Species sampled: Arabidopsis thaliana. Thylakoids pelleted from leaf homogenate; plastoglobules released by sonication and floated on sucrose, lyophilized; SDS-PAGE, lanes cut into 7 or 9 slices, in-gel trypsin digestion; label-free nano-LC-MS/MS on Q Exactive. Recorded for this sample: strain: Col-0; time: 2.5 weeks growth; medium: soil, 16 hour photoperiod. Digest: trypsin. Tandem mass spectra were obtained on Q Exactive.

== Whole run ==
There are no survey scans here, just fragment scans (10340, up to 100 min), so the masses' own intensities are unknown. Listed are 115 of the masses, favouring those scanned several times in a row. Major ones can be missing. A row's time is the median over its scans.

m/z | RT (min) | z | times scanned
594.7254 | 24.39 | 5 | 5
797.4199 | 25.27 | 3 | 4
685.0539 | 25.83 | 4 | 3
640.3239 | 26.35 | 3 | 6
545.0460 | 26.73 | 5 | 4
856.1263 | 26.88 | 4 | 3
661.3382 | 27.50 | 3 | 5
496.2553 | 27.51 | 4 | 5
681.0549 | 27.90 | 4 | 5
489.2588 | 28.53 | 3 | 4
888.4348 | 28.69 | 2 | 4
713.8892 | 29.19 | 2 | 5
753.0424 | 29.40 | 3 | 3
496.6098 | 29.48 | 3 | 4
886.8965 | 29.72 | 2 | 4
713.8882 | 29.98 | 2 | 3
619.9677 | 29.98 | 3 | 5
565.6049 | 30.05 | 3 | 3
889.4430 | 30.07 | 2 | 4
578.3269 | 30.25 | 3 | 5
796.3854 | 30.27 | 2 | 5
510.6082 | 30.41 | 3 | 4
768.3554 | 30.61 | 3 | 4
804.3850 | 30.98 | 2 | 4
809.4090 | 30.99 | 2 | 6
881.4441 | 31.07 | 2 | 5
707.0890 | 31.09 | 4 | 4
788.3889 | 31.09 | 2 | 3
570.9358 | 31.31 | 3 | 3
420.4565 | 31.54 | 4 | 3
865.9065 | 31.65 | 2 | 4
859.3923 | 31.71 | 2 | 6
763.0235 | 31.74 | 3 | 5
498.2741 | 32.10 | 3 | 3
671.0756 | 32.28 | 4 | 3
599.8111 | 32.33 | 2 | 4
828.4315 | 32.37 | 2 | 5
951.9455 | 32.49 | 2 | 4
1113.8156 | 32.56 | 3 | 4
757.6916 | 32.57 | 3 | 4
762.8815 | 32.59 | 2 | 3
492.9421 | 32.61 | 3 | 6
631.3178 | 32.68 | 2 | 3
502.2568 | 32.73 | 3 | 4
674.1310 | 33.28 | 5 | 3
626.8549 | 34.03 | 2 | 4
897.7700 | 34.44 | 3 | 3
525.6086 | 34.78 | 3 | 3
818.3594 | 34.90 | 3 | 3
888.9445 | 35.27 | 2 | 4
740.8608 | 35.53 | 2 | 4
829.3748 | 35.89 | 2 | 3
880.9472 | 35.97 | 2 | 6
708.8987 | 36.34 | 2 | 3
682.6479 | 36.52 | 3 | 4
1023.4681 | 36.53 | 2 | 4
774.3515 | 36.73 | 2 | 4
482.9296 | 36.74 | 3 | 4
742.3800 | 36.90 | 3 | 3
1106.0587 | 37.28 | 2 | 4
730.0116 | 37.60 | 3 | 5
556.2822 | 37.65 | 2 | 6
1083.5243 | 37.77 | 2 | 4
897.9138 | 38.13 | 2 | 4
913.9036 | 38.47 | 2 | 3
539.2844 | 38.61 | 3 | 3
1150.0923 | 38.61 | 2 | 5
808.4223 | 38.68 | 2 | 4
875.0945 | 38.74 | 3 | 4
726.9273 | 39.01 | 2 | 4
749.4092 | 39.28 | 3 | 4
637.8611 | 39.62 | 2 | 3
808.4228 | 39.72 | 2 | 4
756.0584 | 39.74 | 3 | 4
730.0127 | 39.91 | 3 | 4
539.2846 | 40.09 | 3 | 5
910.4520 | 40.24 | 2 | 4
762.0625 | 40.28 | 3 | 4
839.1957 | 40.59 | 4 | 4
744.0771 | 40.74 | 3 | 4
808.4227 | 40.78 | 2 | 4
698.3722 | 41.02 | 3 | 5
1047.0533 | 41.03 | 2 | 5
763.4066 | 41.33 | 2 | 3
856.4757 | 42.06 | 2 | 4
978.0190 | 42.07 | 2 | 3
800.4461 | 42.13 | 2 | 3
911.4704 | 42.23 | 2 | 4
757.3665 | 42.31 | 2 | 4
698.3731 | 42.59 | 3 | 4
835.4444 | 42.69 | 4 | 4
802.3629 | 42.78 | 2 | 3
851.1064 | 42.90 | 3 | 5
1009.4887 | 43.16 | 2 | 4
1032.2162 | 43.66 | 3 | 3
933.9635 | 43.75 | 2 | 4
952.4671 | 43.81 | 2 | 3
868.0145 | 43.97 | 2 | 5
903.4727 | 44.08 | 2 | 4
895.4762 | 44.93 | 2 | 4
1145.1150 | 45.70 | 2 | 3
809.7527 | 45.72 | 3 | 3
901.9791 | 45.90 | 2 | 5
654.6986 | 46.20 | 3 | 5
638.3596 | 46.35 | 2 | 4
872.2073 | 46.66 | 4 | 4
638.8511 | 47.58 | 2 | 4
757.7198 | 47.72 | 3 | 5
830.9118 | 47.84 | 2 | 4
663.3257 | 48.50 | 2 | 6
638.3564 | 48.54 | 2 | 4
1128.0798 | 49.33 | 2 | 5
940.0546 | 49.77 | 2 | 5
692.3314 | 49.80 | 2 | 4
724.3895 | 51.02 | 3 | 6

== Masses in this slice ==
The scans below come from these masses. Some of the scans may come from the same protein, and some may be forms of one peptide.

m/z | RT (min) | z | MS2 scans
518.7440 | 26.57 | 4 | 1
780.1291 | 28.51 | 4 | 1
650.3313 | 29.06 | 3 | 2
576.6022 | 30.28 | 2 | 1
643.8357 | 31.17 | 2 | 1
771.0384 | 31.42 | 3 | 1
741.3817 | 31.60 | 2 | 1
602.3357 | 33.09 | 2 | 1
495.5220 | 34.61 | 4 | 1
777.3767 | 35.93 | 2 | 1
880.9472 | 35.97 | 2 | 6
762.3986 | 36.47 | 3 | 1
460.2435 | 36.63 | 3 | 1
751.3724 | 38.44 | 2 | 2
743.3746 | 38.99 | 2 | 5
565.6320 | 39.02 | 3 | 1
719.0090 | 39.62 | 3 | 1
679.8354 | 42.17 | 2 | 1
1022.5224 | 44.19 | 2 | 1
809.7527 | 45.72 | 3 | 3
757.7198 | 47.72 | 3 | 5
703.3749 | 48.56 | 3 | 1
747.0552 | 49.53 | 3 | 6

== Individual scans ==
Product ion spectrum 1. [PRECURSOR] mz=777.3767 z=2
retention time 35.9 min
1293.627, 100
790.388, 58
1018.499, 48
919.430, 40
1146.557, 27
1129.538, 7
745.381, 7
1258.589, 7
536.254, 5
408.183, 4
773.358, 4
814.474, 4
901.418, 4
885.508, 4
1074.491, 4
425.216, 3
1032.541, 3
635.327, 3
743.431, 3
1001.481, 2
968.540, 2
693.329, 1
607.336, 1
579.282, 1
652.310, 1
Peptide: LM(ox)FQVEPNQEFR
Posterior probability: 99%
Protein: Outer envelope protein 80, chloroplastic (OEP80, Q9C5J8)
Ion assignments: 536.25 b4, 635.33 b5, 693.33 y5, 745.38 precursor-CH4SO 2+, 773.36 y6-NH3, 790.39 y6, 901.42 y7-H2O, 919.43 y7, 1001.48 y8-NH3, 1018.50 y8, 1129.54 y9-NH3, 1146.56 y9, 1293.63 y10
Likely interfering peptide: YEDLM(ox)AAGIIDPTK/2 at m/z 776.88, with 743.43 y7, 814.47 y8, 885.51 y9, 1032.54 y10

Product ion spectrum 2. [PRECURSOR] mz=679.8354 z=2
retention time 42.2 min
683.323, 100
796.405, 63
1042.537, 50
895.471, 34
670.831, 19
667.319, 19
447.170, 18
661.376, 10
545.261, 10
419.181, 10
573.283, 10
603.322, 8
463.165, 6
Peptide: QGMFVIPFM(diox)TR
Posterior probability: 35%
Competing matches: something else 65%
Protein: Photosystem II CP47 reaction center protein (psbB, P56777), if the peptide is right
Ion assignments: 447.17 b4-NH3, 545.26 b5-H2O, 670.83 precursor-H2O 2+, 683.32 y5, 796.41 y6, 895.47 y7, 1042.54 y8

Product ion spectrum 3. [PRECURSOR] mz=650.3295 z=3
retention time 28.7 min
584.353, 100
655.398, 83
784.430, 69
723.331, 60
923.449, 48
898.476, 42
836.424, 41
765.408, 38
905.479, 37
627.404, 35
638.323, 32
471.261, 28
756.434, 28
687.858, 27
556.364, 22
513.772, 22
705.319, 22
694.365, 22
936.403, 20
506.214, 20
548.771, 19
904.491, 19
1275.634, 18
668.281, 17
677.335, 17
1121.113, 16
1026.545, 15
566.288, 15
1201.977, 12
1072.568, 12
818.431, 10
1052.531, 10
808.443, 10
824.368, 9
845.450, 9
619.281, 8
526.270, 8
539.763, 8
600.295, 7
Peptide: RVSAGLAENQSLSEAW(ox)SK
Posterior probability: 35%
Competing matches: something else 65%
Protein: a variant or close relative of Photosystem II CP47 reaction center protein (psbB, P56777), if the peptide is right
Ion assignments: 471.26 b5, 513.77 b10 2+, 548.77 b11-NH3 2+, 584.35 b6, 619.28 y5-NH3, 655.40 b7, 705.32 y6-H2O, 723.33 y6, 756.43 a8, 784.43 b8, 836.42 y7, 898.48 b9, 923.45 y8, 1026.55 b10

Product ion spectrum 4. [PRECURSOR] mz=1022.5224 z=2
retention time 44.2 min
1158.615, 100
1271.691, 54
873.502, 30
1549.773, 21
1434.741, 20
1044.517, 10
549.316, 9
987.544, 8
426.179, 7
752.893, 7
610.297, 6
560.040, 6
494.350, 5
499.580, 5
Peptide: LAFYDYIGNNPAK(fo)GGLFR
Posterior probability: 40%
Competing matches: something else 60%
Protein: Photosystem II CP47 reaction center protein (psbB, P56777), if the peptide is right
Ion assignments: 549.32 y5, 610.30 b5, 873.50 y8, 987.54 y9, 1158.62 y11, 1271.69 y12, 1434.74 y13, 1549.77 y14

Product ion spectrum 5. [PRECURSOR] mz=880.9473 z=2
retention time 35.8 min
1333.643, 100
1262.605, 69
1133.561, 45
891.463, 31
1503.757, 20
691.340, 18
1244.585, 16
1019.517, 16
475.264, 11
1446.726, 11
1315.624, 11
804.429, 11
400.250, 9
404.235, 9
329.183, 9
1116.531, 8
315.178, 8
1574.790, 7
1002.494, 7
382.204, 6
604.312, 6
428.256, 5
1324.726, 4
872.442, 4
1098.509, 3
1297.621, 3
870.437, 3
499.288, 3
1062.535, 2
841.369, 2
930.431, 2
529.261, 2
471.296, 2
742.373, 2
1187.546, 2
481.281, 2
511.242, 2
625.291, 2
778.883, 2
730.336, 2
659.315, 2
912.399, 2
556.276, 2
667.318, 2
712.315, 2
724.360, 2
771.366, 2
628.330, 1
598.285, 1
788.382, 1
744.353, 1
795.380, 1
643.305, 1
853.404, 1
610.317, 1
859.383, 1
Peptide: VSAGLAENQSLSEAWAK
Posterior probability: 99%
Protein: Photosystem II CP47 reaction center protein (psbB, P56777)
Ion assignments: 329.18 QSL internal, 404.24 y3, 428.26 b5, 471.30 a6, 475.26 y4, 481.28 b6-H2O, 499.29 b6, 604.31 y5, 610.32 b7-H2O, 628.33 b7, 667.32 y12 2+, 691.34 y6, 724.36 b8-H2O, 742.37 b8, 778.88 y15-H2O 2+, 804.43 y7, 853.40 b9-NH3, 870.44 b9, 872.44 precursor-NH3 2+, 891.46 y8, 1002.49 y9-NH3, 1019.52 y9, 1116.53 y10-NH3, 1133.56 y10, 1244.59 y11-H2O, 1262.61 y11, 1315.62 y12-H2O, 1333.64 y12, 1446.73 y13, 1503.76 y14, 1574.79 y15

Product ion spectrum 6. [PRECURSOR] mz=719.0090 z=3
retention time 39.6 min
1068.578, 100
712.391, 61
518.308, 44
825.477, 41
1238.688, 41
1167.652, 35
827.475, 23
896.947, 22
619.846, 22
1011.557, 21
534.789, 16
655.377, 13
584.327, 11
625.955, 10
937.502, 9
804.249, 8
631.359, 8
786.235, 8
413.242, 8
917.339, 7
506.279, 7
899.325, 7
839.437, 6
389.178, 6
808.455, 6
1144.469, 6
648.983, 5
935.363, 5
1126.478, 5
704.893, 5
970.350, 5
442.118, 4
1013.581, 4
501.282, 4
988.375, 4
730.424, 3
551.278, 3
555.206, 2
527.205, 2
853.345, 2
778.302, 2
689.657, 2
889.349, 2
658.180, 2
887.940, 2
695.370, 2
Peptide: AGSM(ox)DN(-nh3)GDGIAVGWLGHPVFR
Posterior probability: 70%
Competing matches: something else 30%
Protein: Photosystem II CP47 reaction center protein (psbB, P56777), if the peptide is right
Ion assignments: 413.24 y7 2+, 501.28 y4-NH3, 506.28 y8 2+, 518.31 y4, 534.79 y9 2+, 584.33 y10 2+, 619.85 y11 2+, 655.38 y5, 695.37 y6-NH3, 704.89 y13 2+, 712.39 y6, 786.24 b9-H2O, 804.25 b9, 808.46 y7-NH3, 825.48 y7, 839.44 y16 2+, 887.94 y17-H2O 2+, 896.95 y17 2+, 899.33 b10-H2O, 917.34 b10, 970.35 b11-H2O, 988.38 b11, 1011.56 y8, 1068.58 y9, 1144.47 b13, 1167.65 y10, 1238.69 y11

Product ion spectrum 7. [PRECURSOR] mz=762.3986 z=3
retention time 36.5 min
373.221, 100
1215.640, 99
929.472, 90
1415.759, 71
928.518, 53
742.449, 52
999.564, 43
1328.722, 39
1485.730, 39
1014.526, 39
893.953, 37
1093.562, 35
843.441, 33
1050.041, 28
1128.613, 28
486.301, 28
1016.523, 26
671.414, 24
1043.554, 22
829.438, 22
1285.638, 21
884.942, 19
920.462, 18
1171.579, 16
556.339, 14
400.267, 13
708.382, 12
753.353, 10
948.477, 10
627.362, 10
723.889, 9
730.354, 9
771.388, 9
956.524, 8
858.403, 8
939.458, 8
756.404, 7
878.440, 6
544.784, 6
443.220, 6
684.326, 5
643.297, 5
Relative to scan 5, the neutral mass is about 524.29 Da heavier. Moved by the same mass: that scan's y3 to 928.52 (y7 here), y4 to 999.56 (y8 here), y5 to 1128.61 (y9 here), y6 to 1215.64 (y10 here), y7 to 1328.72 (y11 here).
Peptide: VSAGLAENQSLSEAWAK(cam)IPEK
Posterior probability: 70%
Competing matches: something else 30%
Protein: Photosystem II CP47 reaction center protein (psbB, P56777), if the peptide is right
Ion assignments: 671.41 y5, 708.38 y12 2+, 742.45 y6, 756.40 precursor-H2O 3+, 829.44 y14 2+, 884.94 y15-H2O 2+, 893.95 y15 2+, 920.46 y16-H2O 2+, 928.52 y7, 929.47 y16 2+, 939.46 b10-H2O, 948.48 b18-NH3 2+, 999.56 y8, 1014.53 y18 2+, 1050.04 y19 2+, 1093.56 y20 2+, 1128.61 y9, 1215.64 y10, 1328.72 y11, 1415.76 y12

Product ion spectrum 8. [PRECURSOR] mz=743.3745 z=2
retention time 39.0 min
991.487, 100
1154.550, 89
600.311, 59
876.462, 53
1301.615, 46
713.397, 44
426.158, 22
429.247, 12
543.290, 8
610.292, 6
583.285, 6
Peptide: LAFYDYIGNNPAK
Posterior probability: 99%
Protein: Photosystem II CP47 reaction center protein (psbB, P56777)
Ion assignments: 429.25 y4, 543.29 y5, 583.29 y6-NH3, 600.31 y6, 610.29 b5, 713.40 y7, 876.46 y8, 991.49 y9, 1154.55 y10, 1301.62 y11

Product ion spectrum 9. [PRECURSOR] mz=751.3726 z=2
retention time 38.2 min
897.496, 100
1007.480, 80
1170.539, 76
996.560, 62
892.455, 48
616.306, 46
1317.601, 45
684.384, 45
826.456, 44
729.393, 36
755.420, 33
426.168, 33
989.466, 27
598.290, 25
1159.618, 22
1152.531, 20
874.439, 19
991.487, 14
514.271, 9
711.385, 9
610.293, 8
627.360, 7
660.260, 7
Against scan 8, this peptide measures about 16.00 Da heavier. The peaks in common include that scan's b5. Moved by the same mass: scan 8's y6 to 616.31, y7 to 729.39, y8 to 892.46, y9 to 1007.48, y10 to 1170.54.
Peptide: LAFYDYIGNNP(ox)AK
Posterior probability: 70%
Competing matches: something else 30%
Protein: Photosystem II CP47 reaction center protein (psbB, P56777), if the peptide is right
Ion assignments: 426.17 FYD internal, 610.29 b5, 616.31 y6, 729.39 y7, 892.46 y8, 989.47 y9-H2O, 1007.48 y9, 1152.53 y10-H2O, 1170.54 y10, 1317.60 y11

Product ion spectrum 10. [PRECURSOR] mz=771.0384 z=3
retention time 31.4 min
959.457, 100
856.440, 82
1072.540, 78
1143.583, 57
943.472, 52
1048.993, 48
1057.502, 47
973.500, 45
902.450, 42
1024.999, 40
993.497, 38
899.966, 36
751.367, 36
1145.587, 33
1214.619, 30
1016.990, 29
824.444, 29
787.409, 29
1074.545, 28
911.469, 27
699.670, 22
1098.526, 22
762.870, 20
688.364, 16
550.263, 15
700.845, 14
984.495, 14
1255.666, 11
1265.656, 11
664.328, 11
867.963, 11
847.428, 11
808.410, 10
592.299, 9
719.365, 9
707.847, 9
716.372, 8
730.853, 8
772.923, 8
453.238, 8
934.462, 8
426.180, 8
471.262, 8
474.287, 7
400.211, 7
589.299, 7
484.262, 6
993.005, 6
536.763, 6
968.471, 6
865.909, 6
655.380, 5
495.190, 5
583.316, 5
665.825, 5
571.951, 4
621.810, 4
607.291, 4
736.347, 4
Peptide: DFYSSPLTASGKPHDETM(ox)LAK
Posterior probability: 90%
Protein: Outer envelope protein 80, chloroplastic (OEP80, Q9C5J8)
Ion assignments: 495.19 b4-H2O, 621.81 y11 2+, 700.85 y13 2+, 719.37 y14-CH4SO 2+, 736.35 b14-NH3 2+, 751.37 y14 2+, 824.44 y16-CH4SO 2+, 847.43 y16-H2O 2+, 856.44 y16 2+, 899.97 y17 2+, 911.47 y18-CH4SO 2+, 934.46 y18-H2O 2+, 943.47 y18 2+, 993.01 y19-CH4SO 2+, 993.50 y9-CH4SO, 1025.00 y19 2+, 1057.50 y9, 1098.53 y20 2+, 1265.66 y12-CH4SO

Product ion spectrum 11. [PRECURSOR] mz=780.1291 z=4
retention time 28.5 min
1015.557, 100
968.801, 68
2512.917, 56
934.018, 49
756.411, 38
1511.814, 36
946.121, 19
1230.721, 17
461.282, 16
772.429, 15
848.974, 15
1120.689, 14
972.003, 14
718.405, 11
Peptide: NVADDDDDEVYGLGKPQKEEKPVDAATAK
Posterior probability: 60%
Competing matches: something else 40%
Protein: Proton pump-interactor 1 (PPI1, O23144), if the peptide is right
Ion assignments: 756.41 y14 2+, 772.43 y8, 848.97 y16 2+, 934.02 y18 2+, 968.80 y27 3+, 1015.56 y19 2+, 1511.81 y14

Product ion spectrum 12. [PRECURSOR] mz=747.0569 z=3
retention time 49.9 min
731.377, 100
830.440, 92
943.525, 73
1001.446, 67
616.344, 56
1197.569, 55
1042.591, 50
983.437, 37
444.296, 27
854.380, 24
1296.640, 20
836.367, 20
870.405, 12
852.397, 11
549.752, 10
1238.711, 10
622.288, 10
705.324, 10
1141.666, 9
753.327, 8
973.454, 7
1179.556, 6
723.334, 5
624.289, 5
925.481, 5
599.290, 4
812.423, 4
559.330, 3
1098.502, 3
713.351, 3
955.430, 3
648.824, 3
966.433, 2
Peptide: MPTFFETFPVVLVDGDGIVR
Posterior probability: 95%
Protein: Photosystem II CP47 reaction center protein (psbB, P56777)
Ion assignments: 444.30 y4, 616.34 y6, 622.29 PTFFE internal, 624.29 b5, 723.33 PTFFET internal, 731.38 y7, 753.33 b6, 812.42 y8-H2O, 830.44 y8, 836.37 b7-H2O, 854.38 b7, 943.53 y9, 973.45 a8, 983.44 b8-H2O, 1001.45 b8, 1042.59 y10, 1098.50 b9, 1141.67 y11, 1179.56 b10-H2O, 1197.57 b10, 1238.71 y12, 1296.64 b11

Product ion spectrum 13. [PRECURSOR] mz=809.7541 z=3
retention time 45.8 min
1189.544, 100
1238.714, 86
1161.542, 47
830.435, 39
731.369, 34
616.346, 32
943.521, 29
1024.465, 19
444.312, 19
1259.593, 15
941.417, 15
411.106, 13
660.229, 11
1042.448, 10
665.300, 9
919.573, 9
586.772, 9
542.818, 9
Peptide: RM(ox)P(ox)TFFETFPVVLVDGDGIVR
Posterior probability: 35%
Competing matches: something else 65%
Protein: Photosystem II CP47 reaction center protein (psbB, P56777), if the peptide is right
Ion assignments: 616.35 y6, 665.30 b5, 731.37 y7, 830.44 y8, 941.42 b7, 943.52 y9, 1024.47 b8-H2O, 1161.54 a9, 1189.54 b9, 1238.71 y12

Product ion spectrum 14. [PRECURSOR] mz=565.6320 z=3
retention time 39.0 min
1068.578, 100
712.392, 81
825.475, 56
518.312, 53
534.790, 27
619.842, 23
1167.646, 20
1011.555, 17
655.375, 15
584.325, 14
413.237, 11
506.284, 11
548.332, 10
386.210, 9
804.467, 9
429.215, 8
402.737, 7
Peptide: NGDGIAVGWLGHPVFR
Posterior probability: 99%
Protein: Photosystem II CP47 reaction center protein (psbB, P56777)
Ion assignments: 413.24 y7 2+, 506.28 y8 2+, 518.31 y4, 534.79 y9 2+, 584.33 y10 2+, 619.84 y11 2+, 655.38 y5, 712.39 y6, 825.48 y7, 1011.56 y8, 1068.58 y9, 1167.65 y10

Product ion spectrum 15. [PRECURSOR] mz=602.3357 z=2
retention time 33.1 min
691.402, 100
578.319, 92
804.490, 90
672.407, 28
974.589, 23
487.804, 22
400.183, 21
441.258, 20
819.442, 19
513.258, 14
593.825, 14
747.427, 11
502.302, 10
Peptide: DNGLLLHIH(ox)R
Posterior probability: 70%
Competing matches: something else 30%
Protein: Ribulose bisphosphate carboxylase large chain (rbcL, O03042), if the peptide is right
Ion assignments: 400.18 b4, 441.26 y3, 487.80 y8 2+, 513.26 b5, 578.32 y4, 593.83 precursor-NH3 2+, 691.40 y5, 804.49 y6, 974.59 y8

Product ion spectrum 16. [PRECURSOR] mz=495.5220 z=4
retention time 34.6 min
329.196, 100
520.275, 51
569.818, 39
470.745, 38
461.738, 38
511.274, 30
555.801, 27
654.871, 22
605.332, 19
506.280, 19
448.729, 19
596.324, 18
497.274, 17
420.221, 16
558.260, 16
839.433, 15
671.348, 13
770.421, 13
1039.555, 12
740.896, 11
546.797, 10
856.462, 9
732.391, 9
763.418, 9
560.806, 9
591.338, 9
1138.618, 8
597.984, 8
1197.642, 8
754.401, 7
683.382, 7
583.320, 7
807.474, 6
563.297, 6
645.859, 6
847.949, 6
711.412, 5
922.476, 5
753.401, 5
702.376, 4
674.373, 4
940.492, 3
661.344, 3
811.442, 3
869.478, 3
Peptide: GLPWYRVHTVVLNDPGR
Posterior probability: 99%
Protein: Photosystem II CP47 reaction center protein (psbB, P56777)
Ion assignments: 329.20 y3, 546.80 b9-H2O 2+, 555.80 b9 2+, 558.26 y5, 583.32 b15 3+, 596.32 b10-H2O 2+, 605.33 b10 2+, 645.86 b11-H2O 2+, 654.87 b11 2+, 671.35 y6, 702.38 PWYRV internal, 711.41 b12 2+, 753.40 y7-NH3, 763.42 y13 2+, 770.42 y7, 839.43 PWYRVH internal, 847.95 y14-NH3 2+, 856.46 y14 2+, 869.48 y8

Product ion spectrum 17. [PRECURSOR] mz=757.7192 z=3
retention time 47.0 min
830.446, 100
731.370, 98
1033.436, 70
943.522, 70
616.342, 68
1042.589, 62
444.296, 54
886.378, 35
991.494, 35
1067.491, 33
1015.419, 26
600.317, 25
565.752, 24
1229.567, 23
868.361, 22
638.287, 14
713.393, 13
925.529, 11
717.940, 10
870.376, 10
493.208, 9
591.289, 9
Peptide: M(diox)PTFFETFPVVLVDGDGIVR
Posterior probability: 35%
Competing matches: something else 65%
Protein: Photosystem II CP47 reaction center protein (psbB, P56777), if the peptide is right
Ion assignments: 444.30 y4, 616.34 y6, 731.37 y7, 830.45 y8, 868.36 b7-H2O, 886.38 b7, 943.52 y9, 1015.42 b8-H2O, 1033.44 b8, 1042.59 y10, 1229.57 b10

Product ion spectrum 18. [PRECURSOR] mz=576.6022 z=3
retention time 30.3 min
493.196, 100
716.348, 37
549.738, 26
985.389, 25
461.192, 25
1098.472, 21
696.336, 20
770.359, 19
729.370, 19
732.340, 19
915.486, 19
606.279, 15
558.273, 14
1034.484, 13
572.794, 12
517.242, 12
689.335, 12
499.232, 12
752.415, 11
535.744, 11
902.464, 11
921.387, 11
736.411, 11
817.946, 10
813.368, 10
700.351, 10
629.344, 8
Peptide: M(ox)HVEHGYDLIYTPH
Posterior probability: 40%
Competing matches: MHVEH(ox)GYDLIYTPH 5%; MH(ox)VEHGYDLIYTPH 5%; something else 50%
The site of the modification is ambiguous.
Protein: Threonine--tRNA ligase, chloroplastic/mitochondrial 2 (EMB2761, F4IFC5), if the peptide is right
Ion assignments under the best match: 493.20 b8 2+, 499.23 y4-H2O, 517.24 y4, 549.74 b9 2+, 606.28 b10 2+, 921.39 b8-CH4SO, 985.39 b8, 1098.47 b9

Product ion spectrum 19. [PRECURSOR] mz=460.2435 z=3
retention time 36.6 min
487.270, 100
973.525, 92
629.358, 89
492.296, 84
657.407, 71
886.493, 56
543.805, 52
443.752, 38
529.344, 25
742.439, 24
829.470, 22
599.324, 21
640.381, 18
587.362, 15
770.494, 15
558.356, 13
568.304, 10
Peptide: YELSGSLHGLFR
Posterior probability: 99%
Protein: Threonine--tRNA ligase, chloroplastic/mitochondrial 2 (EMB2761, F4IFC5)
Ion assignments: 443.75 y8 2+, 487.27 y9 2+, 492.30 y4, 543.81 y10 2+, 599.32 y11-H2O 2+, 629.36 y5, 742.44 y6, 829.47 y7, 886.49 y8, 973.53 y9

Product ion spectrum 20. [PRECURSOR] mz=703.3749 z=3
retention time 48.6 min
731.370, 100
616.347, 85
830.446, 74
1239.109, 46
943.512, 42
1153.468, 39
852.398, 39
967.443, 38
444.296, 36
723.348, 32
Against scan 12, this peptide measures about 131.05 Da lighter. The peaks in common include scan 12's y4, y6, y7, y8 and y9. Moved by the same mass: that scan's b7 to 723.35 (b6 here), b9 to 967.44 (b8 here).
Peptide: PTFFETFPVVLVDGDGIVR
Posterior probability: 90%
Protein: Photosystem II CP47 reaction center protein (psbB, P56777)
Ion assignments: 444.30 y4, 616.35 y6, 723.35 b6, 731.37 y7, 830.45 y8, 852.40 b7-H2O, 943.51 y9, 967.44 b8

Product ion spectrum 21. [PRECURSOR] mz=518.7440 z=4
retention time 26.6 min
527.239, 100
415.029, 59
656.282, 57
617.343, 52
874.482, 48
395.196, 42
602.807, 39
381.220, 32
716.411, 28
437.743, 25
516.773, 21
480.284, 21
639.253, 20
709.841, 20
Peptide: HFQNEPDGDGTSAVHVYAK
Posterior probability: 99%
Protein: RAN GTPase-activating protein 1 (RANGAP1, Q9LE82)
Ion assignments: 437.74 y8 2+, 480.28 y4, 527.24 b4, 602.81 y12 2+, 617.34 y5, 639.25 b5-NH3, 656.28 b5, 716.41 y6, 874.48 y8

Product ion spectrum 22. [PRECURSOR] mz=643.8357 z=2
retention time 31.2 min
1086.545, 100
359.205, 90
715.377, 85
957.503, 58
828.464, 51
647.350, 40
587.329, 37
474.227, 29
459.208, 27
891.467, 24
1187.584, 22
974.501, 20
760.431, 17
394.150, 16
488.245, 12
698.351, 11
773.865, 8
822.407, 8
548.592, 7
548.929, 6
Peptide: VTEEIQLDPSR
Posterior probability: 99%
Protein: Isoamylase 1, chloroplastic (ISA1, O04196)
Ion assignments: 359.21 y3, 459.21 b4, 474.23 y4, 698.35 y6-NH3, 715.38 y6, 828.46 y7, 957.50 y8, 1086.55 y9, 1187.58 y10

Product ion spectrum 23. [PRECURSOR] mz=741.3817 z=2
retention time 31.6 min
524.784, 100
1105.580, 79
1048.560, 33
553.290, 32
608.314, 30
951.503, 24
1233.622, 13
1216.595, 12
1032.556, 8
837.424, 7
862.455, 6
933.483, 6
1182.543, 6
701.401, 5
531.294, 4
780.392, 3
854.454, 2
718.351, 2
Peptide: TFQGPPH(ox)GIQVER
Posterior probability: 65%
Competing matches: TFQGPP(ox)HGIQVER 10%; something else 25%
The site of the modification is ambiguous.
Protein: Ribulose bisphosphate carboxylase large chain (rbcL, O03042), if the peptide is right
Ion assignments under the best match: 524.78 y9 2+, 531.29 y4, 553.29 y10 2+, 608.31 y11-H2O 2+, 701.40 y6, 837.42 y7-NH3, 854.45 y7, 933.48 y8-H2O, 951.50 y8, 1048.56 y9, 1105.58 y10, 1216.60 y11-NH3, 1233.62 y11

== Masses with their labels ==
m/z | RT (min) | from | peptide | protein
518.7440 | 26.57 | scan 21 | HFQNEPDGDGTSAVHVYAK | RANGAP1
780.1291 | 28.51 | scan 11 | NVADDDDDEVYGLGKPQKEEKPVDAATAK (uncertain) | PPI1, if the peptide is right
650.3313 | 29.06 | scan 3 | RVSAGLAENQSLSEAW(ox)SK (only a guess) | a variant or close relative of psbB, if the peptide is right
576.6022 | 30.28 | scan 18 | M(ox)HVEHGYDLIYTPH (only a guess) | EMB2761, if the peptide is right
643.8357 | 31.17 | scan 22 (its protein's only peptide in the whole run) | VTEEIQLDPSR | ISA1 (rests on one peptide)
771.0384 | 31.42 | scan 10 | DFYSSPLTASGKPHDETM(ox)LAK | OEP80
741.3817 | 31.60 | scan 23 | TFQGPPH(ox)GIQVER (uncertain) | rbcL, if the peptide is right
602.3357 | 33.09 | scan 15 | DNGLLLHIH(ox)R (uncertain) | rbcL, if the peptide is right
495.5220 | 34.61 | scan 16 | GLPWYRVHTVVLNDPGR | psbB
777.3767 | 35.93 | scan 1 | LM(ox)FQVEPNQEFR | OEP80
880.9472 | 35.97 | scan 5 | VSAGLAENQSLSEAWAK | psbB
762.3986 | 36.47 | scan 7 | VSAGLAENQSLSEAWAK(cam)IPEK (uncertain) | psbB, if the peptide is right
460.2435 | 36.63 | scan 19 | YELSGSLHGLFR | EMB2761
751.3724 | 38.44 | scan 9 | LAFYDYIGNNP(ox)AK (uncertain) | psbB, if the peptide is right
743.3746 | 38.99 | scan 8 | LAFYDYIGNNPAK | psbB
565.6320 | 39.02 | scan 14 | NGDGIAVGWLGHPVFR | psbB
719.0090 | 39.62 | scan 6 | AGSM(ox)DN(-nh3)GDGIAVGWLGHPVFR (uncertain) | psbB, if the peptide is right
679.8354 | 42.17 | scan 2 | QGMFVIPFM(diox)TR (only a guess) | psbB, if the peptide is right
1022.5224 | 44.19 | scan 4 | LAFYDYIGNNPAK(fo)GGLFR (only a guess) | psbB, if the peptide is right
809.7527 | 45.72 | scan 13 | RM(ox)P(ox)TFFETFPVVLVDGDGIVR (only a guess) | psbB, if the peptide is right
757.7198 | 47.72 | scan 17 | M(diox)PTFFETFPVVLVDGDGIVR (only a guess) | psbB, if the peptide is right
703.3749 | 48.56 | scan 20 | PTFFETFPVVLVDGDGIVR | psbB
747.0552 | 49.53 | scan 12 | MPTFFETFPVVLVDGDGIVR | psbB

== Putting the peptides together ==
- Scans 1 and 10: 2 peptides of Outer envelope protein 80, chloroplastic (OEP80, Q9C5J8). These scans cover residues 233-244 and 535-555 of its 732 residues.
- Scans 5, 8, 12, 14, 16 and 20: 6 peptides of Photosystem II CP47 reaction center protein (psbB, P56777). These scans cover residues 2-18, 288-304, 309-321, 332-347 and 359-378 of its 508 residues. Scans 2, 3, 4, 6, 7, 9, 13 and 17 may belong here too.